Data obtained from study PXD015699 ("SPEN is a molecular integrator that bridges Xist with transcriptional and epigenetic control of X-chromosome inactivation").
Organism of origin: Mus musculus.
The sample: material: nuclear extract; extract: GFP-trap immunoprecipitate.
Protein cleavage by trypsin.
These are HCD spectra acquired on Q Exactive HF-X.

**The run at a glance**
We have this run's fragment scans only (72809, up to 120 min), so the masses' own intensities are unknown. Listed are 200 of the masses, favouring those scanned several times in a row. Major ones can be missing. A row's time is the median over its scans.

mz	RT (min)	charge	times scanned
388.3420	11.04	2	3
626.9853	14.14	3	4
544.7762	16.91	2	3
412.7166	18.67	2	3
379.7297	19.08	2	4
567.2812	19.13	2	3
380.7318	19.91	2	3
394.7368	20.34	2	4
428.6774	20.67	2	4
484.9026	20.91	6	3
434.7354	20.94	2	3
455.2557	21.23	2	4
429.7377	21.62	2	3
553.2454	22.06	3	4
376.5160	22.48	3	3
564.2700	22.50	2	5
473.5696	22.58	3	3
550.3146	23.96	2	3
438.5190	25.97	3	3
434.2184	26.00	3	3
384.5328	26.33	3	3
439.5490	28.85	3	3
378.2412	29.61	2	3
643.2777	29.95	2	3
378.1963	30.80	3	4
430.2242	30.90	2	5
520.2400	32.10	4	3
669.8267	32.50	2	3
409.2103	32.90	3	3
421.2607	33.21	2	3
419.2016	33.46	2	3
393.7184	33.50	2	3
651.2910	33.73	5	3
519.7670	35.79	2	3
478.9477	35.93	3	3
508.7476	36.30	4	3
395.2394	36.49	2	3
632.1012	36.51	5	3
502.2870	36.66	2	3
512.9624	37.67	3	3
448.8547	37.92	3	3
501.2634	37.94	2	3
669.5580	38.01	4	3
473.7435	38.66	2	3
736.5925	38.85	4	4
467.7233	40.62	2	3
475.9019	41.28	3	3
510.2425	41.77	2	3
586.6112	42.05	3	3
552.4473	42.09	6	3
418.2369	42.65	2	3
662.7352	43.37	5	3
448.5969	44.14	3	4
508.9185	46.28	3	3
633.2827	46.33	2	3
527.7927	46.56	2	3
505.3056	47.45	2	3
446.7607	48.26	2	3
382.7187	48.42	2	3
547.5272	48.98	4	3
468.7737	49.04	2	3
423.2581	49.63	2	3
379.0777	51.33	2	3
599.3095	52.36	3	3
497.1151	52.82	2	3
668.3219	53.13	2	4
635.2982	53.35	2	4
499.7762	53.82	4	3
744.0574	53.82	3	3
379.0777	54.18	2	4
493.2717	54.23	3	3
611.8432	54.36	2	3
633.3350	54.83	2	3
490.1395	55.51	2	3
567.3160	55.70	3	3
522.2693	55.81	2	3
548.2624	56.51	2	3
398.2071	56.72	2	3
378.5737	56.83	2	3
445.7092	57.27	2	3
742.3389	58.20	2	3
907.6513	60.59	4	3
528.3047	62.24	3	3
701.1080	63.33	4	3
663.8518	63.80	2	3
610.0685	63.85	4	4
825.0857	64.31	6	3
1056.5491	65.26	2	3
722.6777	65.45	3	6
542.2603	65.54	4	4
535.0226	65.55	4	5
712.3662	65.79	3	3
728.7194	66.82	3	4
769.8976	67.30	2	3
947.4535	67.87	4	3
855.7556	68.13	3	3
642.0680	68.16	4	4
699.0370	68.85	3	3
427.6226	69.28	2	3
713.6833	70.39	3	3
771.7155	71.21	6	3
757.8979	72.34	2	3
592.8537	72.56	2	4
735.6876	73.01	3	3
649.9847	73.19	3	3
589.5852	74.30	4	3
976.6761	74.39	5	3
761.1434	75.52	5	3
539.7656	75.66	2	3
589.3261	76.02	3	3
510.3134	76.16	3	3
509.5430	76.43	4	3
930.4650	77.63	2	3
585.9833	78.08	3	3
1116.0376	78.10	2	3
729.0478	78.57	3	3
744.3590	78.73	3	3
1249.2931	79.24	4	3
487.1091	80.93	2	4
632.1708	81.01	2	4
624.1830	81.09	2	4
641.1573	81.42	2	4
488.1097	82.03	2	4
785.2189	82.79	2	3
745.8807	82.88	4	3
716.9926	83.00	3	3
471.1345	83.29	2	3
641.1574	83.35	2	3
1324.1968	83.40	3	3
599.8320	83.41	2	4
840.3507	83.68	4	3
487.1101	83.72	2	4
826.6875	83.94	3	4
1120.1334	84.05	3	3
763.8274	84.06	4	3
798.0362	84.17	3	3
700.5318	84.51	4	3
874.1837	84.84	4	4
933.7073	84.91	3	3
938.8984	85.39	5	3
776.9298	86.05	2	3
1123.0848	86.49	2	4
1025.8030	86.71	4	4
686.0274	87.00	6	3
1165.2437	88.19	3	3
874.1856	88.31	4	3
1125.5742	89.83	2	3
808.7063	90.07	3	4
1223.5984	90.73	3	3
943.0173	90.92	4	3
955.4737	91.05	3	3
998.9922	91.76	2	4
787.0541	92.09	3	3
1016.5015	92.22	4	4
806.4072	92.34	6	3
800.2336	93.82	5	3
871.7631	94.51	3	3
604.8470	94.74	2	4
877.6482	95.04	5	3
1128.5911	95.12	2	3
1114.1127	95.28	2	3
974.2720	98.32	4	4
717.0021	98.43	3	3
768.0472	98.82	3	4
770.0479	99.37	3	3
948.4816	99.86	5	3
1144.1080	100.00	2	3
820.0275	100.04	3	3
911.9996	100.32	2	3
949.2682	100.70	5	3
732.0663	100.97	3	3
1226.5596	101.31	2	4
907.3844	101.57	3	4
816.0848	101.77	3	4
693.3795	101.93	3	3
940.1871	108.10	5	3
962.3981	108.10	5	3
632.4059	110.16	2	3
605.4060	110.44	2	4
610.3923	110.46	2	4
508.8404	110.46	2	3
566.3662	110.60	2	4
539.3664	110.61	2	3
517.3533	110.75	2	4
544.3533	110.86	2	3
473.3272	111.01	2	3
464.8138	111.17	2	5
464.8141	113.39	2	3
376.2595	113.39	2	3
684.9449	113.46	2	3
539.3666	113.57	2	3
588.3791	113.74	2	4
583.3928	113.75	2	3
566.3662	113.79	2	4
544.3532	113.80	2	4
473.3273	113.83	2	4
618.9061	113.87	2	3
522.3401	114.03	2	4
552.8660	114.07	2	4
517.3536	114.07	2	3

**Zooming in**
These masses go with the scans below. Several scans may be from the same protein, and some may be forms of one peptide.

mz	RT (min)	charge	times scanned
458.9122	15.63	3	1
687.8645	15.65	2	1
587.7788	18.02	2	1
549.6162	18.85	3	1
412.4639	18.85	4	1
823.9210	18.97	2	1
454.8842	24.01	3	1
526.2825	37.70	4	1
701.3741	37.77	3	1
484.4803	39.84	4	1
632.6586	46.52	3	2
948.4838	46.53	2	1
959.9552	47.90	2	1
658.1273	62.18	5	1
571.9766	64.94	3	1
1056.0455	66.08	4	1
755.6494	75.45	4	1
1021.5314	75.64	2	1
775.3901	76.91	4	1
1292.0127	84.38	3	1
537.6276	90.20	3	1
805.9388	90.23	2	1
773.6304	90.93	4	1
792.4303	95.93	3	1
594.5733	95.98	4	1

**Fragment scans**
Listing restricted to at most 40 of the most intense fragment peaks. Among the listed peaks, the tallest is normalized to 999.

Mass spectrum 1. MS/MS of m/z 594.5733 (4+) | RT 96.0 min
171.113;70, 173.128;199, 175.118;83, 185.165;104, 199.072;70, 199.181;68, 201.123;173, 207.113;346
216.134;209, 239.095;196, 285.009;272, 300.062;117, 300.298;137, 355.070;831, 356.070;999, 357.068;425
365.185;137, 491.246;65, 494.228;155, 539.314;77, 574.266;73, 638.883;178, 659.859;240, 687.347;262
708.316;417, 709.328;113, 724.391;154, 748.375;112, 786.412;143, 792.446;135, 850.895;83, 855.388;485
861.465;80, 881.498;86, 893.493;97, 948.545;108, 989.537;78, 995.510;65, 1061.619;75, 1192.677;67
Sequence: SKLPKPVQELVGMIFDVESMK
Estimated probability: 0.90
From: Poly [ADP-ribose] polymerase (Parp1, Q921K2)
Fragment ions: 216.134 = b2, 365.185 = y3, 494.228 = y4, 638.883 = b12^2, 708.316 = y6, 855.388 = y7

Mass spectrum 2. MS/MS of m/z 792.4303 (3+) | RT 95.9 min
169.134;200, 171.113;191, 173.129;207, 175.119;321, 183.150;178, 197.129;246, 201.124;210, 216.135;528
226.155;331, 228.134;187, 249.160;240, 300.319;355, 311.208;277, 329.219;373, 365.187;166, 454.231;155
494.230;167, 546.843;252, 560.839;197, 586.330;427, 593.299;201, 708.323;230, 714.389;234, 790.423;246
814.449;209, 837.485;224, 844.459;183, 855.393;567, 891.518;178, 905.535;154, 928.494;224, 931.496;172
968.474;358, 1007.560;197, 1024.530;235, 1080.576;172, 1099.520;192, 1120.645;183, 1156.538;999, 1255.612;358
The same neutral mass as scan 1, in a different charge state and at about the same time. The peaks in common include that scan's b2, y3, y4, y6 and y7.
Sequence: SKLPKPVQELVGMIFDVESMK
Estimated probability: 0.99
From: Poly [ADP-ribose] polymerase (Parp1, Q921K2)
Fragment ions: 169.134 = internal PV-28, 197.129 = internal PV, 216.135 = b2, 226.155 = internal PK, 228.134 = internal VQ, 311.208 = b3-18, 329.219 = b3, 365.187 = y3, 454.231 = internal PVQE, 494.230 = y4, 560.839 = b10^2, 593.299 = y5, 708.323 = y6, 855.393 = y7, 968.474 = y8, 1080.576 = y19^2, 1099.520 = y9, 1156.538 = y10, 1255.612 = y11

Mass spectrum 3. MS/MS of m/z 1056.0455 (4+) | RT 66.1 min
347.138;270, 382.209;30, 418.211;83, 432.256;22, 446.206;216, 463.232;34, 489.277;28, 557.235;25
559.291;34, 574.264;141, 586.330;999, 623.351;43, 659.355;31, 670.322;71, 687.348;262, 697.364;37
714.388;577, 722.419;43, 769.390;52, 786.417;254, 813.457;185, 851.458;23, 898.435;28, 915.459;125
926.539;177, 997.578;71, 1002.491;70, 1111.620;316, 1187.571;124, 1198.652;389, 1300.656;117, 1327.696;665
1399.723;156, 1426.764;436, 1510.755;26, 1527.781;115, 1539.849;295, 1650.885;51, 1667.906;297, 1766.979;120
Sequence: unassigned

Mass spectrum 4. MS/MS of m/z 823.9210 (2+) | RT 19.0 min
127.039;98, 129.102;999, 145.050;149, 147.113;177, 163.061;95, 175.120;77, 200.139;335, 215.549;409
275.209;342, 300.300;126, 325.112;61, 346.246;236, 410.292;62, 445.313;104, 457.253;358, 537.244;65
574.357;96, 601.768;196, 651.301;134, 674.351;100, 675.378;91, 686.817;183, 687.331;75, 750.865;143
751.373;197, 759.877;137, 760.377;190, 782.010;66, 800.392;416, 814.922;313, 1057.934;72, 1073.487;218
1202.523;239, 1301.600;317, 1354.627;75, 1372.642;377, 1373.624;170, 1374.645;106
Sequence: RKGDEVDGTDEVAKK
Estimated probability: 0.99
From: Poly [ADP-ribose] polymerase (Parp1, Q921K2)
Fragment ions: 129.102 = y1-18, 147.113 = y1, 200.139 = internal AK, 275.209 = y2, 346.246 = y3, 445.313 = y4, 457.253 = b4, 537.244 = b10^2, 574.357 = y5, 601.768 = b11^2, 651.301 = b12^2, 686.817 = b13^2, 750.865 = b14^2, 751.373 = b14^2 13C, 800.392 = b7, 814.922 = p-18^2, 1073.487 = b10, 1202.523 = b11, 1301.600 = b12, 1354.627 = b13-18, 1372.642 = b13

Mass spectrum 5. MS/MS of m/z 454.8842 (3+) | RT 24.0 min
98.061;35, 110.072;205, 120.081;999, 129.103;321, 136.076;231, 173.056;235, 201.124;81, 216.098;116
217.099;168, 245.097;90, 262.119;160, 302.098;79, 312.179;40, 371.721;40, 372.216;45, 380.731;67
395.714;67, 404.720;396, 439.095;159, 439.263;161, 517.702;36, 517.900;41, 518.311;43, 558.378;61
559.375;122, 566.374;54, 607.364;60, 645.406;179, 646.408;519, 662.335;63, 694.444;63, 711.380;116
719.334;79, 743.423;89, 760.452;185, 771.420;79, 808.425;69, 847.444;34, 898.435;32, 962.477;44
Sequence: GDEVDGTDEVAKK
Estimated probability: 0.90
From: Poly [ADP-ribose] polymerase (Parp1, Q921K2)
Fragment ions: 129.103 = y1-18, 173.056 = b2, 302.098 = b3, 395.714 = y7^2, 847.444 = y8, 962.477 = y9

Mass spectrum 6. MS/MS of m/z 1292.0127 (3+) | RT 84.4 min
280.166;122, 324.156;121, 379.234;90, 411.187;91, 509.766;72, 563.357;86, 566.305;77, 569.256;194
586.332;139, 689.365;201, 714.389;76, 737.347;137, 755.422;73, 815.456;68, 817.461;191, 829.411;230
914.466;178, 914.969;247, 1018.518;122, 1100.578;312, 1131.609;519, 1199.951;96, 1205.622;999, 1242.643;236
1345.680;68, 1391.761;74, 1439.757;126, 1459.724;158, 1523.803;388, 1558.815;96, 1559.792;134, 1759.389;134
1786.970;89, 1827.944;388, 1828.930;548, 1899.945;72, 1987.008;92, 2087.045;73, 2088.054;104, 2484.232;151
Sequence: IFPPESSAPAPLALPLSVTSAPTAVNSSAPADKPLSNMK
Estimated probability: 0.90
From: Poly [ADP-ribose] polymerase (Parp1, Q921K2)
Fragment ions: 324.156 = internal PPE, 379.234 = internal PAPL, 411.187 = internal PPES, 563.357 = internal PAPLAL, 569.256 = internal PPESSA, 689.365 = y6, 817.461 = y7, 829.411 = b8, 914.466 = y18^2, 914.969 = y18^2 13C, 1100.578 = y10, 1345.680 = y13, 1391.761 = b14, 1459.724 = y14, 1827.944 = y18, 2087.045 = y21, 2088.054 = y21 13C

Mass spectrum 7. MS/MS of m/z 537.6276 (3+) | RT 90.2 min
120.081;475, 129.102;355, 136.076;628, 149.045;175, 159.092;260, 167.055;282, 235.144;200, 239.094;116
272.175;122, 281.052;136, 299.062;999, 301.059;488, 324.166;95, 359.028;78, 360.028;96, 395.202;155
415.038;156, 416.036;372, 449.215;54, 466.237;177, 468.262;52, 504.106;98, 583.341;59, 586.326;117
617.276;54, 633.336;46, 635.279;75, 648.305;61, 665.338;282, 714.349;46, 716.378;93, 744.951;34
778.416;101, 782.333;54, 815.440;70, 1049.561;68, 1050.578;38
Sequence: VYWIATVIQAAGYR
Estimated probability: 0.99
From: Lethal(3)malignant brain tumor-like protein 2 (L3mbtl2, P59178)
Fragment ions: 136.076 = imm Y, 159.092 = imm W, 235.144 = a2, 395.202 = y3, 449.215 = b3, 466.237 = y4, 633.336 = b5, 648.305 = y6-17, 665.338 = y6, 716.378 = b6-18, 778.416 = y7, 815.440 = b7-18, 1049.561 = y10

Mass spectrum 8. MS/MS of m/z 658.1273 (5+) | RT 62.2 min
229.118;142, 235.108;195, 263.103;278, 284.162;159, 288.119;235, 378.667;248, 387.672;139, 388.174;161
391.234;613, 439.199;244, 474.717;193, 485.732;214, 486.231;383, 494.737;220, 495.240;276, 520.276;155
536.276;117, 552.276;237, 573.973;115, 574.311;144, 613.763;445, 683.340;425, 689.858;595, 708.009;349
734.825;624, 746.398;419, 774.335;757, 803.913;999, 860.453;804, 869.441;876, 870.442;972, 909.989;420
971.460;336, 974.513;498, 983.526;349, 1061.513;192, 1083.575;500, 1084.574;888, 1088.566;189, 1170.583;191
Sequence: NTHATTHNAYDLEVIDIFKIEREGESQR
Estimated probability: 0.90
From: Poly [ADP-ribose] polymerase (Parp1, Q921K2)
Fragment ions: 439.199 = b8^2, 474.717 = b9^2, 536.276 = y13^3, 552.276 = y9^2, 573.973 = y14^3, 574.311 = y14^3 13C, 613.763 = b11^2, 689.858 = y11^2, 734.825 = b13^2, 746.398 = y12^2, 803.913 = y13^2, 860.453 = y14^2, 909.989 = y15^2, 974.513 = y16^2, 1088.566 = y18^2
Another precursor seems to contribute: REAESNSITLSVYEPFK (3+, m/z 657.34): 391.234 = y3, 486.231 = b4, 520.276 = y4, 683.340 = y5, 774.335 = b7, 869.441 = y7, 1083.575 = y9

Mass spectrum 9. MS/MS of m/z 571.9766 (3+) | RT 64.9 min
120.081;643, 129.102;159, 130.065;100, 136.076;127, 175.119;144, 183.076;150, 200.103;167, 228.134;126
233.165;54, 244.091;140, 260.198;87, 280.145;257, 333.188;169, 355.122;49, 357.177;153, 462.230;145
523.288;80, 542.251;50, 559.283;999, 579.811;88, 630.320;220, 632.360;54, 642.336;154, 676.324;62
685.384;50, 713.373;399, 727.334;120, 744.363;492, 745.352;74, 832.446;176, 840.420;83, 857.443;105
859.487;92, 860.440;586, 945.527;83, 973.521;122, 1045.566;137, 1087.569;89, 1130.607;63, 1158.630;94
Sequence: AQNELIWNIKDELK
Estimated probability: 0.90
From: Poly [ADP-ribose] polymerase (Parp1, Q921K2)
Fragment ions: 129.102 = y1-18, 183.076 = b2-17, 200.103 = b2, 260.198 = y2, 523.288 = y8^2, 632.360 = y5, 859.487 = y7, 1045.566 = y8

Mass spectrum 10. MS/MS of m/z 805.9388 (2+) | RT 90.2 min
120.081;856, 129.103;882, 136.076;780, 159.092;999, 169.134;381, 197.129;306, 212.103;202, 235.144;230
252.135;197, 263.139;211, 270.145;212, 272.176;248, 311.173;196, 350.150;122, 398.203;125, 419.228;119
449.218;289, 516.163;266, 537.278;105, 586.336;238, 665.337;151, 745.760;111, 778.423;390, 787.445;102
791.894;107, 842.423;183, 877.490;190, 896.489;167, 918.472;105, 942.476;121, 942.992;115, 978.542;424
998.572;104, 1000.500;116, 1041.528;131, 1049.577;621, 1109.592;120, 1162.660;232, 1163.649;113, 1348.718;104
The same neutral mass as scan 7, in a different charge state and at about the same time. Shared peaks include that scan's b3, y6, y7 and y10.
Sequence: VYWIATVIQAAGYR
Estimated probability: 0.99
From: Lethal(3)malignant brain tumor-like protein 2 (L3mbtl2, P59178)
Fragment ions: 136.076 = imm Y, 159.092 = imm W, 235.144 = a2, 263.139 = b2, 350.150 = internal YW, 449.218 = b3, 537.278 = y5, 665.337 = y6, 778.423 = y7, 877.490 = y8, 978.542 = y9, 1049.577 = y10, 1162.660 = y11

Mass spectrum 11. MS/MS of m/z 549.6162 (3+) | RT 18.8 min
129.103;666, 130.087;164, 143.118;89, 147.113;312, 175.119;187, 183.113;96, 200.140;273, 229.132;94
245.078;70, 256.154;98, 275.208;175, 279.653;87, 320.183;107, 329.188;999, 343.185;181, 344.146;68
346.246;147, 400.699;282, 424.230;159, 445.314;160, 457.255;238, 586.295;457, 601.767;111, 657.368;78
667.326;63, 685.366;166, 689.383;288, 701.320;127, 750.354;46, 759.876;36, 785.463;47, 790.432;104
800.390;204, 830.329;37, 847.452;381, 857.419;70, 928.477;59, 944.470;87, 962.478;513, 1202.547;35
The same neutral mass as scan 4, at another charge and at about the same time. Shared peaks include scan 4's b4, b7, b11^2, y1, y2, y3 and y4.
Sequence: RKGDEVDGTDEVAKK
Estimated probability: 0.99
From: Poly [ADP-ribose] polymerase (Parp1, Q921K2)
Fragment ions: 129.103 = y1-18, 130.087 = y1-17, 147.113 = y1, 200.140 = internal AK, 229.132 = b4^2, 245.078 = internal DE, 275.208 = y2, 343.185 = b6^2, 344.146 = internal DEV, 346.246 = y3, 400.699 = b7^2, 424.230 = y8^2, 445.314 = y4, 457.255 = b4, 586.295 = b5, 601.767 = b11^2, 657.368 = a6, 685.366 = b6, 689.383 = y6, 790.432 = y7, 800.390 = b7, 847.452 = y8, 857.419 = b8, 944.470 = y9-18, 962.478 = y9

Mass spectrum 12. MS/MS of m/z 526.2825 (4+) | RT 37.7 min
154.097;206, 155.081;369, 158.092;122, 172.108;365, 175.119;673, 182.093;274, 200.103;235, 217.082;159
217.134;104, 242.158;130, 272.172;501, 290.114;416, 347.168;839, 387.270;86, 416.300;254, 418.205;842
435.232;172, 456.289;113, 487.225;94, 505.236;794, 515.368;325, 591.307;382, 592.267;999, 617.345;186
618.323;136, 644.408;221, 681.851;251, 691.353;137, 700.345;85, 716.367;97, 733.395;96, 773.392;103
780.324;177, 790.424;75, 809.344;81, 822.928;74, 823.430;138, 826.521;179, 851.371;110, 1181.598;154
Sequence: TDIKVVDRDSEEAEVIRK
Estimated probability: 0.90
From: Poly [ADP-ribose] polymerase (Parp1, Q921K2)
Fragment ions: 217.082 = b2, 416.300 = y3, 515.368 = y4, 644.408 = y5, 773.392 = y13^2, 822.928 = y14^2, 823.430 = y14^2 13C

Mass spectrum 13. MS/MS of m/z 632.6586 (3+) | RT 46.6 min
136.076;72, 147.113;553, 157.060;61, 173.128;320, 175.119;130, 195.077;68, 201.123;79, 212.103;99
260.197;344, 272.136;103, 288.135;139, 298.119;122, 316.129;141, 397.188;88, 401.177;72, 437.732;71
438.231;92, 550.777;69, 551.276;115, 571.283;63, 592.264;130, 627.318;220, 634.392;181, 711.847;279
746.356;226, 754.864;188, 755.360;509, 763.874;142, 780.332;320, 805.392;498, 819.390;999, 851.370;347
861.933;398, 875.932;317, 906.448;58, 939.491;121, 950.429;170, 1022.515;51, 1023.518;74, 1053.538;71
Sequence: RDELGFRPEYSASQLK
Estimated probability: 0.99
From: Poly [ADP-ribose] polymerase (Parp1, Q921K2)
Fragment ions: 136.076 = imm Y, 147.113 = y1, 260.197 = y2, 272.136 = b2, 401.177 = b3, 437.732 = b7^2, 550.777 = b9^2, 571.283 = b5, 754.864 = b13^2, 1022.515 = y9

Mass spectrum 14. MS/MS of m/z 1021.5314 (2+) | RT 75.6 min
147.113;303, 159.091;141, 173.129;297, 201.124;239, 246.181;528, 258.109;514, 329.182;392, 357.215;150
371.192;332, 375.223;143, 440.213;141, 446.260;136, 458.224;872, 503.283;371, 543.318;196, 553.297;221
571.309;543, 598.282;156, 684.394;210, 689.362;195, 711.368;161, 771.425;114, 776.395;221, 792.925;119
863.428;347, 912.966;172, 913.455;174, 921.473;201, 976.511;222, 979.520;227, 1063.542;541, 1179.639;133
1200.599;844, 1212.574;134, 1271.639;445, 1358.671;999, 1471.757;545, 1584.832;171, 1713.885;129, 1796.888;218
Sequence: SLQELLSAHSLSSWGAEVK
Estimated probability: 0.99
From: Poly [ADP-ribose] polymerase (Parp1, Q921K2)
Fragment ions: 147.113 = y1, 159.091 = imm W, 173.129 = a2, 201.124 = b2, 246.181 = y2, 258.109 = internal QE, 329.182 = b3, 357.215 = y3-18, 371.192 = internal LQE, 375.223 = y3, 440.213 = b4-18, 446.260 = y4, 458.224 = b4, 503.283 = y5, 543.318 = a5, 553.297 = b5-18, 571.309 = b5, 684.394 = b6, 689.362 = y6, 771.425 = b7, 776.395 = y7, 792.925 = y15^2, 863.428 = y8, 912.966 = y17-17^2, 921.473 = y17^2, 976.511 = y9, 979.520 = b9, 1063.542 = y10, 1179.639 = b11, 1200.599 = y11, 1271.639 = y12, 1358.671 = y13, 1471.757 = y14, 1584.832 = y15, 1713.885 = y16, 1796.888 = b17

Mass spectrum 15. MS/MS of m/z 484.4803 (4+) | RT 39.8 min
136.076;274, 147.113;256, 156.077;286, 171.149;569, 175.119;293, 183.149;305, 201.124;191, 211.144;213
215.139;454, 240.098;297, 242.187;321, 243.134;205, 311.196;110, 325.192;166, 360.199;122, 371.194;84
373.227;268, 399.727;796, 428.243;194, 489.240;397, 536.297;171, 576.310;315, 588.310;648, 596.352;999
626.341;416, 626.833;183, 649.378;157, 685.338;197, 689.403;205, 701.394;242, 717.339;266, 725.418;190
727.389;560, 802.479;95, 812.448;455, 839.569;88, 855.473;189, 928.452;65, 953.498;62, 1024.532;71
Sequence: LEQMPSKEDAVEHFM[+15.9949]K
Estimated probability: 0.85
From: Poly [ADP-ribose] polymerase (Parp1, Q921K2)
Fragment ions: 147.113 = y1, 215.139 = a2, 243.134 = b2, 371.194 = b3, 685.338 = y12-64^2, 717.339 = y12^2, 928.452 = y8-64

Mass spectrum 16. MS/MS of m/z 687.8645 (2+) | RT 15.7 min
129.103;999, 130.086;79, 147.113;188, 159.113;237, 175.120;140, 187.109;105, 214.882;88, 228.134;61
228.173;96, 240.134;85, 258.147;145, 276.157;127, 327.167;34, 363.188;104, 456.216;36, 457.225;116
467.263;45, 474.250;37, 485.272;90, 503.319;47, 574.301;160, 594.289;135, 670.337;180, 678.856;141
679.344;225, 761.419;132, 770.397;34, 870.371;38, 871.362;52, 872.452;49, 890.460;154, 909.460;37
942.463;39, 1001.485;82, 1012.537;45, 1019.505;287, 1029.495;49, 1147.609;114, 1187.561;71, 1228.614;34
Sequence: GAVKEEGVNKSEK
Estimated probability: 0.99
From: Poly [ADP-ribose] polymerase (Parp1, Q921K2)
Fragment ions: 129.103 = y1-18, 130.086 = y1-17, 147.113 = y1, 228.134 = b3, 228.173 = internal VK, 258.147 = y2-18, 276.157 = y2, 327.167 = b7-18^2, 363.188 = y3, 467.263 = b5-18, 474.250 = y4-17, 485.272 = b5, 574.301 = y10^2, 678.856 = p-18^2, 679.344 = p-17^2, 761.419 = y7, 770.397 = b8, 872.452 = y8-18, 890.460 = y8, 1001.485 = y9-18, 1012.537 = b10, 1019.505 = y9, 1147.609 = y10, 1228.614 = b12

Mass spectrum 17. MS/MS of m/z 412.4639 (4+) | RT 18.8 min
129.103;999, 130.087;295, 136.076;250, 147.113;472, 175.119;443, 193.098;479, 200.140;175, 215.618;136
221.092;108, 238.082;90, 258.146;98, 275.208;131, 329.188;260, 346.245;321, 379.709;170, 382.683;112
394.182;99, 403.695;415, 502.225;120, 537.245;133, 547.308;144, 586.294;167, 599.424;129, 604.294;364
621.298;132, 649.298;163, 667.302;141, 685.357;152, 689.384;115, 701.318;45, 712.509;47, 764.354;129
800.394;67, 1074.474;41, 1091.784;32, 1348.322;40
Same neutral mass as scan 11, at another charge and at about the same time. Recurring here: scan 11's b5, b6, b7, y1, y2, y3 and y6.
Sequence: RKGDEVDGTDEVAKK
Estimated probability: 0.99
From: Poly [ADP-ribose] polymerase (Parp1, Q921K2)
Fragment ions: 129.103 = y1-18, 130.087 = y1-17, 147.113 = y1, 275.208 = y2, 346.245 = y3, 537.245 = b10^2, 586.294 = b5, 685.357 = b6, 689.384 = y6, 800.394 = b7

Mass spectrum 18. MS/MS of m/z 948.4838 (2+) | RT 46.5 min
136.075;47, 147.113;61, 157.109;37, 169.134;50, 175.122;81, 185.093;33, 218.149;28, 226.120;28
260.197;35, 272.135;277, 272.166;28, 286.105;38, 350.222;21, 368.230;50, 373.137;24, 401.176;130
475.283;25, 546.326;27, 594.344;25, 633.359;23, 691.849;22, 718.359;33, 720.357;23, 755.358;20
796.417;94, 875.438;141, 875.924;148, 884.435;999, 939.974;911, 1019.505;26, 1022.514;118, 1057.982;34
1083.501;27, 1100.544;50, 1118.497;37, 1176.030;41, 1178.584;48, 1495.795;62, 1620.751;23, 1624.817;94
Same neutral mass as scan 13, in a different charge state and at about the same time. Shared peaks include scan 13's b2, b3, y1, y2 and y9.
Sequence: RDELGFRPEYSASQLK
Estimated probability: 0.99
From: Poly [ADP-ribose] polymerase (Parp1, Q921K2)
Fragment ions: 136.075 = imm Y, 147.113 = y1, 260.197 = y2, 272.135 = b2, 401.176 = b3, 475.283 = y4, 546.326 = y5, 633.359 = y6, 691.849 = y12^2, 718.359 = b6, 796.417 = y7, 875.438 = b15^2, 939.974 = p-17^2, 1022.514 = y9, 1083.501 = b9-17, 1100.544 = b9, 1495.795 = y13, 1624.817 = y14

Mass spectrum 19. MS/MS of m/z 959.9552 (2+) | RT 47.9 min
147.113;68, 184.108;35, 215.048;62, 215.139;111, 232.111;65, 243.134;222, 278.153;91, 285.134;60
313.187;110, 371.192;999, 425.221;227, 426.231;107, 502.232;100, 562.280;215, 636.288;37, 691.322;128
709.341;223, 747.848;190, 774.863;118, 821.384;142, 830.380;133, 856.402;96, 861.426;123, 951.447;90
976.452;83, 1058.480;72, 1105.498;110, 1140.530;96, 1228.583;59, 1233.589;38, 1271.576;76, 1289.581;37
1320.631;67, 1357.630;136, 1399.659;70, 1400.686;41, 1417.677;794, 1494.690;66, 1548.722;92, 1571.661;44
Relative to scan 15, the neutral mass is about 16.00 Da lighter. Shared peaks include that scan's b2, b3 and y1. Moved by the same mass, divided by the ion's charge: that scan's y12^2 to 709.341.
Sequence: LEQMPSKEDAVEHFMK
Estimated probability: 0.99
From: Poly [ADP-ribose] polymerase (Parp1, Q921K2)
Fragment ions: 147.113 = y1, 215.139 = a2, 243.134 = b2, 278.153 = y2, 285.134 = internal HF, 313.187 = internal PSK, 371.192 = b3, 425.221 = y3, 502.232 = b4, 562.280 = y4, 691.322 = y5, 709.341 = y12^2, 747.848 = b13^2, 774.863 = y13^2, 821.384 = b14^2, 830.380 = y14-17^2, 861.426 = y7, 951.447 = p-17^2, 976.452 = y8, 1058.480 = b9, 1105.498 = y9, 1228.583 = b11, 1233.589 = y10, 1320.631 = y11, 1357.630 = b12, 1399.659 = y12-18, 1417.677 = y12, 1494.690 = b13, 1548.722 = y13

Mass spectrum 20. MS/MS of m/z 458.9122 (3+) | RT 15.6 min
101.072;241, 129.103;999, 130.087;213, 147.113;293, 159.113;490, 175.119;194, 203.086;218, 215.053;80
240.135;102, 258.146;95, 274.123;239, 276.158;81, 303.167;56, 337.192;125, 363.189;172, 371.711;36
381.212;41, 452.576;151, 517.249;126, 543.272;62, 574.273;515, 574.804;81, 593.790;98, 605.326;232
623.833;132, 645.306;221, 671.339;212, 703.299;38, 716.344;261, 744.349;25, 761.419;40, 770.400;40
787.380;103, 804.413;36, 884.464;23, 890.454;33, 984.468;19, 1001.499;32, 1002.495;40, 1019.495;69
The same neutral mass as scan 16, in a different charge state and at about the same time. The peaks in common include that scan's b8, y1, y2, y3, y7, y8 and y9.
Sequence: GAVKEEGVNKSEK
Estimated probability: 0.99
From: Poly [ADP-ribose] polymerase (Parp1, Q921K2)
Fragment ions: 101.072 = a2, 129.103 = y1-18, 130.087 = y1-17, 147.113 = y1, 258.146 = y2-18, 276.158 = y2, 303.167 = y5^2, 363.189 = y3, 381.212 = y7^2, 605.326 = y5, 623.833 = y11^2, 671.339 = b7, 761.419 = y7, 770.400 = b8, 884.464 = b9, 890.454 = y8, 1001.499 = y9-18, 1002.495 = y9-18 13C, 1019.495 = y9

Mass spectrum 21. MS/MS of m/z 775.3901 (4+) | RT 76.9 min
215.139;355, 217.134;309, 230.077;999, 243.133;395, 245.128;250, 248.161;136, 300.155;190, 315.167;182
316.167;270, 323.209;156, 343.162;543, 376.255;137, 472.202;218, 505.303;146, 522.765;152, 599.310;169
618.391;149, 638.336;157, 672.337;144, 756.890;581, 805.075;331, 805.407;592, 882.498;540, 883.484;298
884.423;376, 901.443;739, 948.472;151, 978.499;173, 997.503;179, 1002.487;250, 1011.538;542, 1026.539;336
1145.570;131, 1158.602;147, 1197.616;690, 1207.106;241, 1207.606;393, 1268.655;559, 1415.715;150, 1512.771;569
Sequence: NDIELTPPKGYETQPFAWETYLEKTK
Estimated probability: 0.99
From: Lethal(3)malignant brain tumor-like protein 2 (L3mbtl2, P59178)
Fragment ions: 215.139 = internal LT, 217.134 = internal PF-28, 230.077 = b2, 243.133 = internal IE, 245.128 = internal PF, 248.161 = y2, 315.167 = a3, 316.167 = internal PFA, 323.209 = internal PPK, 343.162 = b3, 376.255 = y3, 472.202 = b4, 505.303 = y4, 599.310 = y9^2, 672.337 = internal PPKGYE, 756.890 = y12^2, 805.075 = y20^3, 805.407 = y20^3 13C, 882.498 = y7, 1011.538 = y8, 1197.616 = y9, 1207.106 = y20^2, 1207.606 = y20^2 13C, 1268.655 = y10, 1415.715 = y11, 1512.771 = y12

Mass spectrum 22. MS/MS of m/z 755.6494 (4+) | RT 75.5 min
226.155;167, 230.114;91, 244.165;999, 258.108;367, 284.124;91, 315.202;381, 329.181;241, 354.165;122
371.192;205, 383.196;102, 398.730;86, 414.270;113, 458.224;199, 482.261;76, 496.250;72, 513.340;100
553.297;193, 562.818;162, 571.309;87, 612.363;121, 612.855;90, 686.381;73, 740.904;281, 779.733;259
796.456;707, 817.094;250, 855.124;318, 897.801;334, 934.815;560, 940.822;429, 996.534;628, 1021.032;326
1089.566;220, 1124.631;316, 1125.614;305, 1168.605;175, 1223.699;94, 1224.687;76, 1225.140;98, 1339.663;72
Against scan 14, this peptide measures about 977.52 Da heavier. The peaks in common include scan 14's b3, b4 and b5. Shifted by that mass: scan 14's y1 to 1124.631 (y11 here), y2 to 1223.699 (y12 here).
Sequence: SLQELLSAHSLSSWGAEVKAEPGEVVAPK
Estimated probability: 0.99
From: Poly [ADP-ribose] polymerase (Parp1, Q921K2)
Fragment ions: 226.155 = y2-18, 230.114 = internal QE-28, 244.165 = y2, 258.108 = internal QE, 284.124 = internal EPG, 315.202 = y3, 329.181 = b3, 371.192 = internal LQE, 398.730 = y8^2, 414.270 = y4, 458.224 = b4, 482.261 = internal PGEVV, 513.340 = y5, 553.297 = b5-18, 562.818 = y11^2, 571.309 = b5, 740.904 = y15^2, 796.456 = y8, 817.094 = y24^3, 897.801 = y26^3, 996.534 = y10, 1021.032 = y20^2, 1089.566 = y21^2, 1124.631 = y11, 1168.605 = y23^2, 1223.699 = y12, 1225.140 = y24^2

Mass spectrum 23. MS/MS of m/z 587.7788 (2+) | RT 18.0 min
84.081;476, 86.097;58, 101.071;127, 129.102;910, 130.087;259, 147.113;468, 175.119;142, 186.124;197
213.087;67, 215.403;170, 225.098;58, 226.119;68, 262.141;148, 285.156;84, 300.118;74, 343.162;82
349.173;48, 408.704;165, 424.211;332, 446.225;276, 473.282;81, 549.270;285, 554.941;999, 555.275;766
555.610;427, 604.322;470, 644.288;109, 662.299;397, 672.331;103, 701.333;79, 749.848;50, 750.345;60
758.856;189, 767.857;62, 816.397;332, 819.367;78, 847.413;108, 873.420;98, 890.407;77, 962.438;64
Sequence: VGQAM[+15.9949]ASTEEK[+8.0142]
Estimated probability: 0.35
Close rivals: KGPEADSEWR (0.15)
More than one sequence is compatible with the scan.
From: Dolichyl-diphosphooligosaccharide--protein glycosyltransferase subunit STT3A (Stt3a, P46978), if the peptide is right
Fragment ions (first sequence): 101.071 = imm Q, 129.102 = a2, 285.156 = b3, 672.331 = y6, 819.367 = y7, 890.407 = y8

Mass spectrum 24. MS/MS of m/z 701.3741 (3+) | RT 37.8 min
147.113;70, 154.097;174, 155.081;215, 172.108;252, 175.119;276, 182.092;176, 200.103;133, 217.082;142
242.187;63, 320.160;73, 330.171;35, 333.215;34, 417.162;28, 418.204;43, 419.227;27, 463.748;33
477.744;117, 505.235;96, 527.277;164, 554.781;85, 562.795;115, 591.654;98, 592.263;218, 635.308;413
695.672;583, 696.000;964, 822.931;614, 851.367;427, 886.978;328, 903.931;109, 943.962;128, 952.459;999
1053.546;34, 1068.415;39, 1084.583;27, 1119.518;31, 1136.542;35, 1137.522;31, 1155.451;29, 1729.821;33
Sequence: TDIKVVDRDSEEAEVIRK
Estimated probability: 0.60
From: Poly [ADP-ribose] polymerase (Parp1, Q921K2), if the peptide is right
Fragment ions: 147.113 = y1, 217.082 = b2, 591.654 = y15^3, 822.931 = y14^2, 886.978 = y15^2

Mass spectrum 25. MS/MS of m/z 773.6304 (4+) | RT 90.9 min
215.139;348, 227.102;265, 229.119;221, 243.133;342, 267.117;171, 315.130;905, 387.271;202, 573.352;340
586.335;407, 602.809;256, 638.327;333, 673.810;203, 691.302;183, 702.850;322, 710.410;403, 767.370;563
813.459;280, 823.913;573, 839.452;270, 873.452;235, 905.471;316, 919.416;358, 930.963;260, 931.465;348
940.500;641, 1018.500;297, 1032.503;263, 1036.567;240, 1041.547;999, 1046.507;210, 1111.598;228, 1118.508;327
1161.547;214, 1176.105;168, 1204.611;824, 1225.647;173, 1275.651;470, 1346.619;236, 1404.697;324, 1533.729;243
Sequence: NAEIGNKDFELDVLEEAYTTEHWLVR
Estimated probability: 0.99
From: Dolichyl-diphosphooligosaccharide--protein glycosyltransferase subunit STT3A (Stt3a, P46978)
Fragment ions: 215.139 = internal EI-28, 229.119 = internal LD, 243.133 = internal EI, 315.130 = b3, 387.271 = y3, 573.352 = y4, 602.809 = y9^2, 638.327 = y10^2, 673.810 = b12^2, 702.850 = y11^2, 710.410 = y5, 767.370 = y12^2, 823.913 = y13^2, 839.452 = y6, 873.452 = y14^2, 930.963 = y15^2, 931.465 = y15^2 13C, 940.500 = y7, 1041.547 = y8, 1118.508 = b10, 1204.611 = y9, 1275.651 = y10, 1346.619 = b12, 1404.697 = y11, 1533.729 = y12

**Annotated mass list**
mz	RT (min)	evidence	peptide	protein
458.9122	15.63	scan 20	GAVKEEGVNKSEK	Parp1
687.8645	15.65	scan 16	GAVKEEGVNKSEK	Parp1
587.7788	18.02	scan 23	VGQAM[+15.9949]ASTEEK[+8.0142] (only a guess)	Stt3a, if the peptide is right
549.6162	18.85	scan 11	RKGDEVDGTDEVAKK	Parp1
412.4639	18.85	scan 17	RKGDEVDGTDEVAKK	Parp1
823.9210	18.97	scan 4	RKGDEVDGTDEVAKK	Parp1
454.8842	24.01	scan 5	GDEVDGTDEVAKK	Parp1
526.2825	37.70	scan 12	TDIKVVDRDSEEAEVIRK	Parp1
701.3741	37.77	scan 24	TDIKVVDRDSEEAEVIRK (uncertain)	Parp1, if the peptide is right
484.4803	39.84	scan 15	LEQMPSKEDAVEHFM[+15.9949]K	Parp1
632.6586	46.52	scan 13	RDELGFRPEYSASQLK	Parp1
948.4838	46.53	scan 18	RDELGFRPEYSASQLK	Parp1
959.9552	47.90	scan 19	LEQMPSKEDAVEHFMK	Parp1
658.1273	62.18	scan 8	NTHATTHNAYDLEVIDIFKIEREGESQR	Parp1
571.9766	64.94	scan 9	AQNELIWNIKDELK	Parp1
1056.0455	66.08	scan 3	no label	-
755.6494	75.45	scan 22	SLQELLSAHSLSSWGAEVKAEPGEVVAPK	Parp1
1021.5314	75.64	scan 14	SLQELLSAHSLSSWGAEVK	Parp1
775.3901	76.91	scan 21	NDIELTPPKGYETQPFAWETYLEKTK	L3mbtl2
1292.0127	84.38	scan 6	IFPPESSAPAPLALPLSVTSAPTAVNSSAPADKPLSNMK	Parp1
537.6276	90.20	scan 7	VYWIATVIQAAGYR	L3mbtl2
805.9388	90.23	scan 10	VYWIATVIQAAGYR	L3mbtl2
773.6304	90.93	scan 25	NAEIGNKDFELDVLEEAYTTEHWLVR	Stt3a
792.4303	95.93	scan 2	SKLPKPVQELVGMIFDVESMK	Parp1
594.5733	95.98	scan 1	SKLPKPVQELVGMIFDVESMK	Parp1

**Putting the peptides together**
- Scans 1, 2, 4, 5, 6, 8, 9, 11, 12, 13, 14, 15, 16, 17, 18, 19, 20 and 22: 12 peptides of Poly [ADP-ribose] polymerase (Parp1, Q921K2). These scans cover residues 167-182, 208-222, 241-254, 357-395, 469-497, 509-521, 601-616, 663-683, 799-816 and 820-847 of its 1014 residues. Scan 24 may belong here too.
- Scans 7, 10 and 21: 2 peptides of Lethal(3)malignant brain tumor-like protein 2 (L3mbtl2, P59178). These scans cover residues 229-242 and 493-518 of its 703 residues.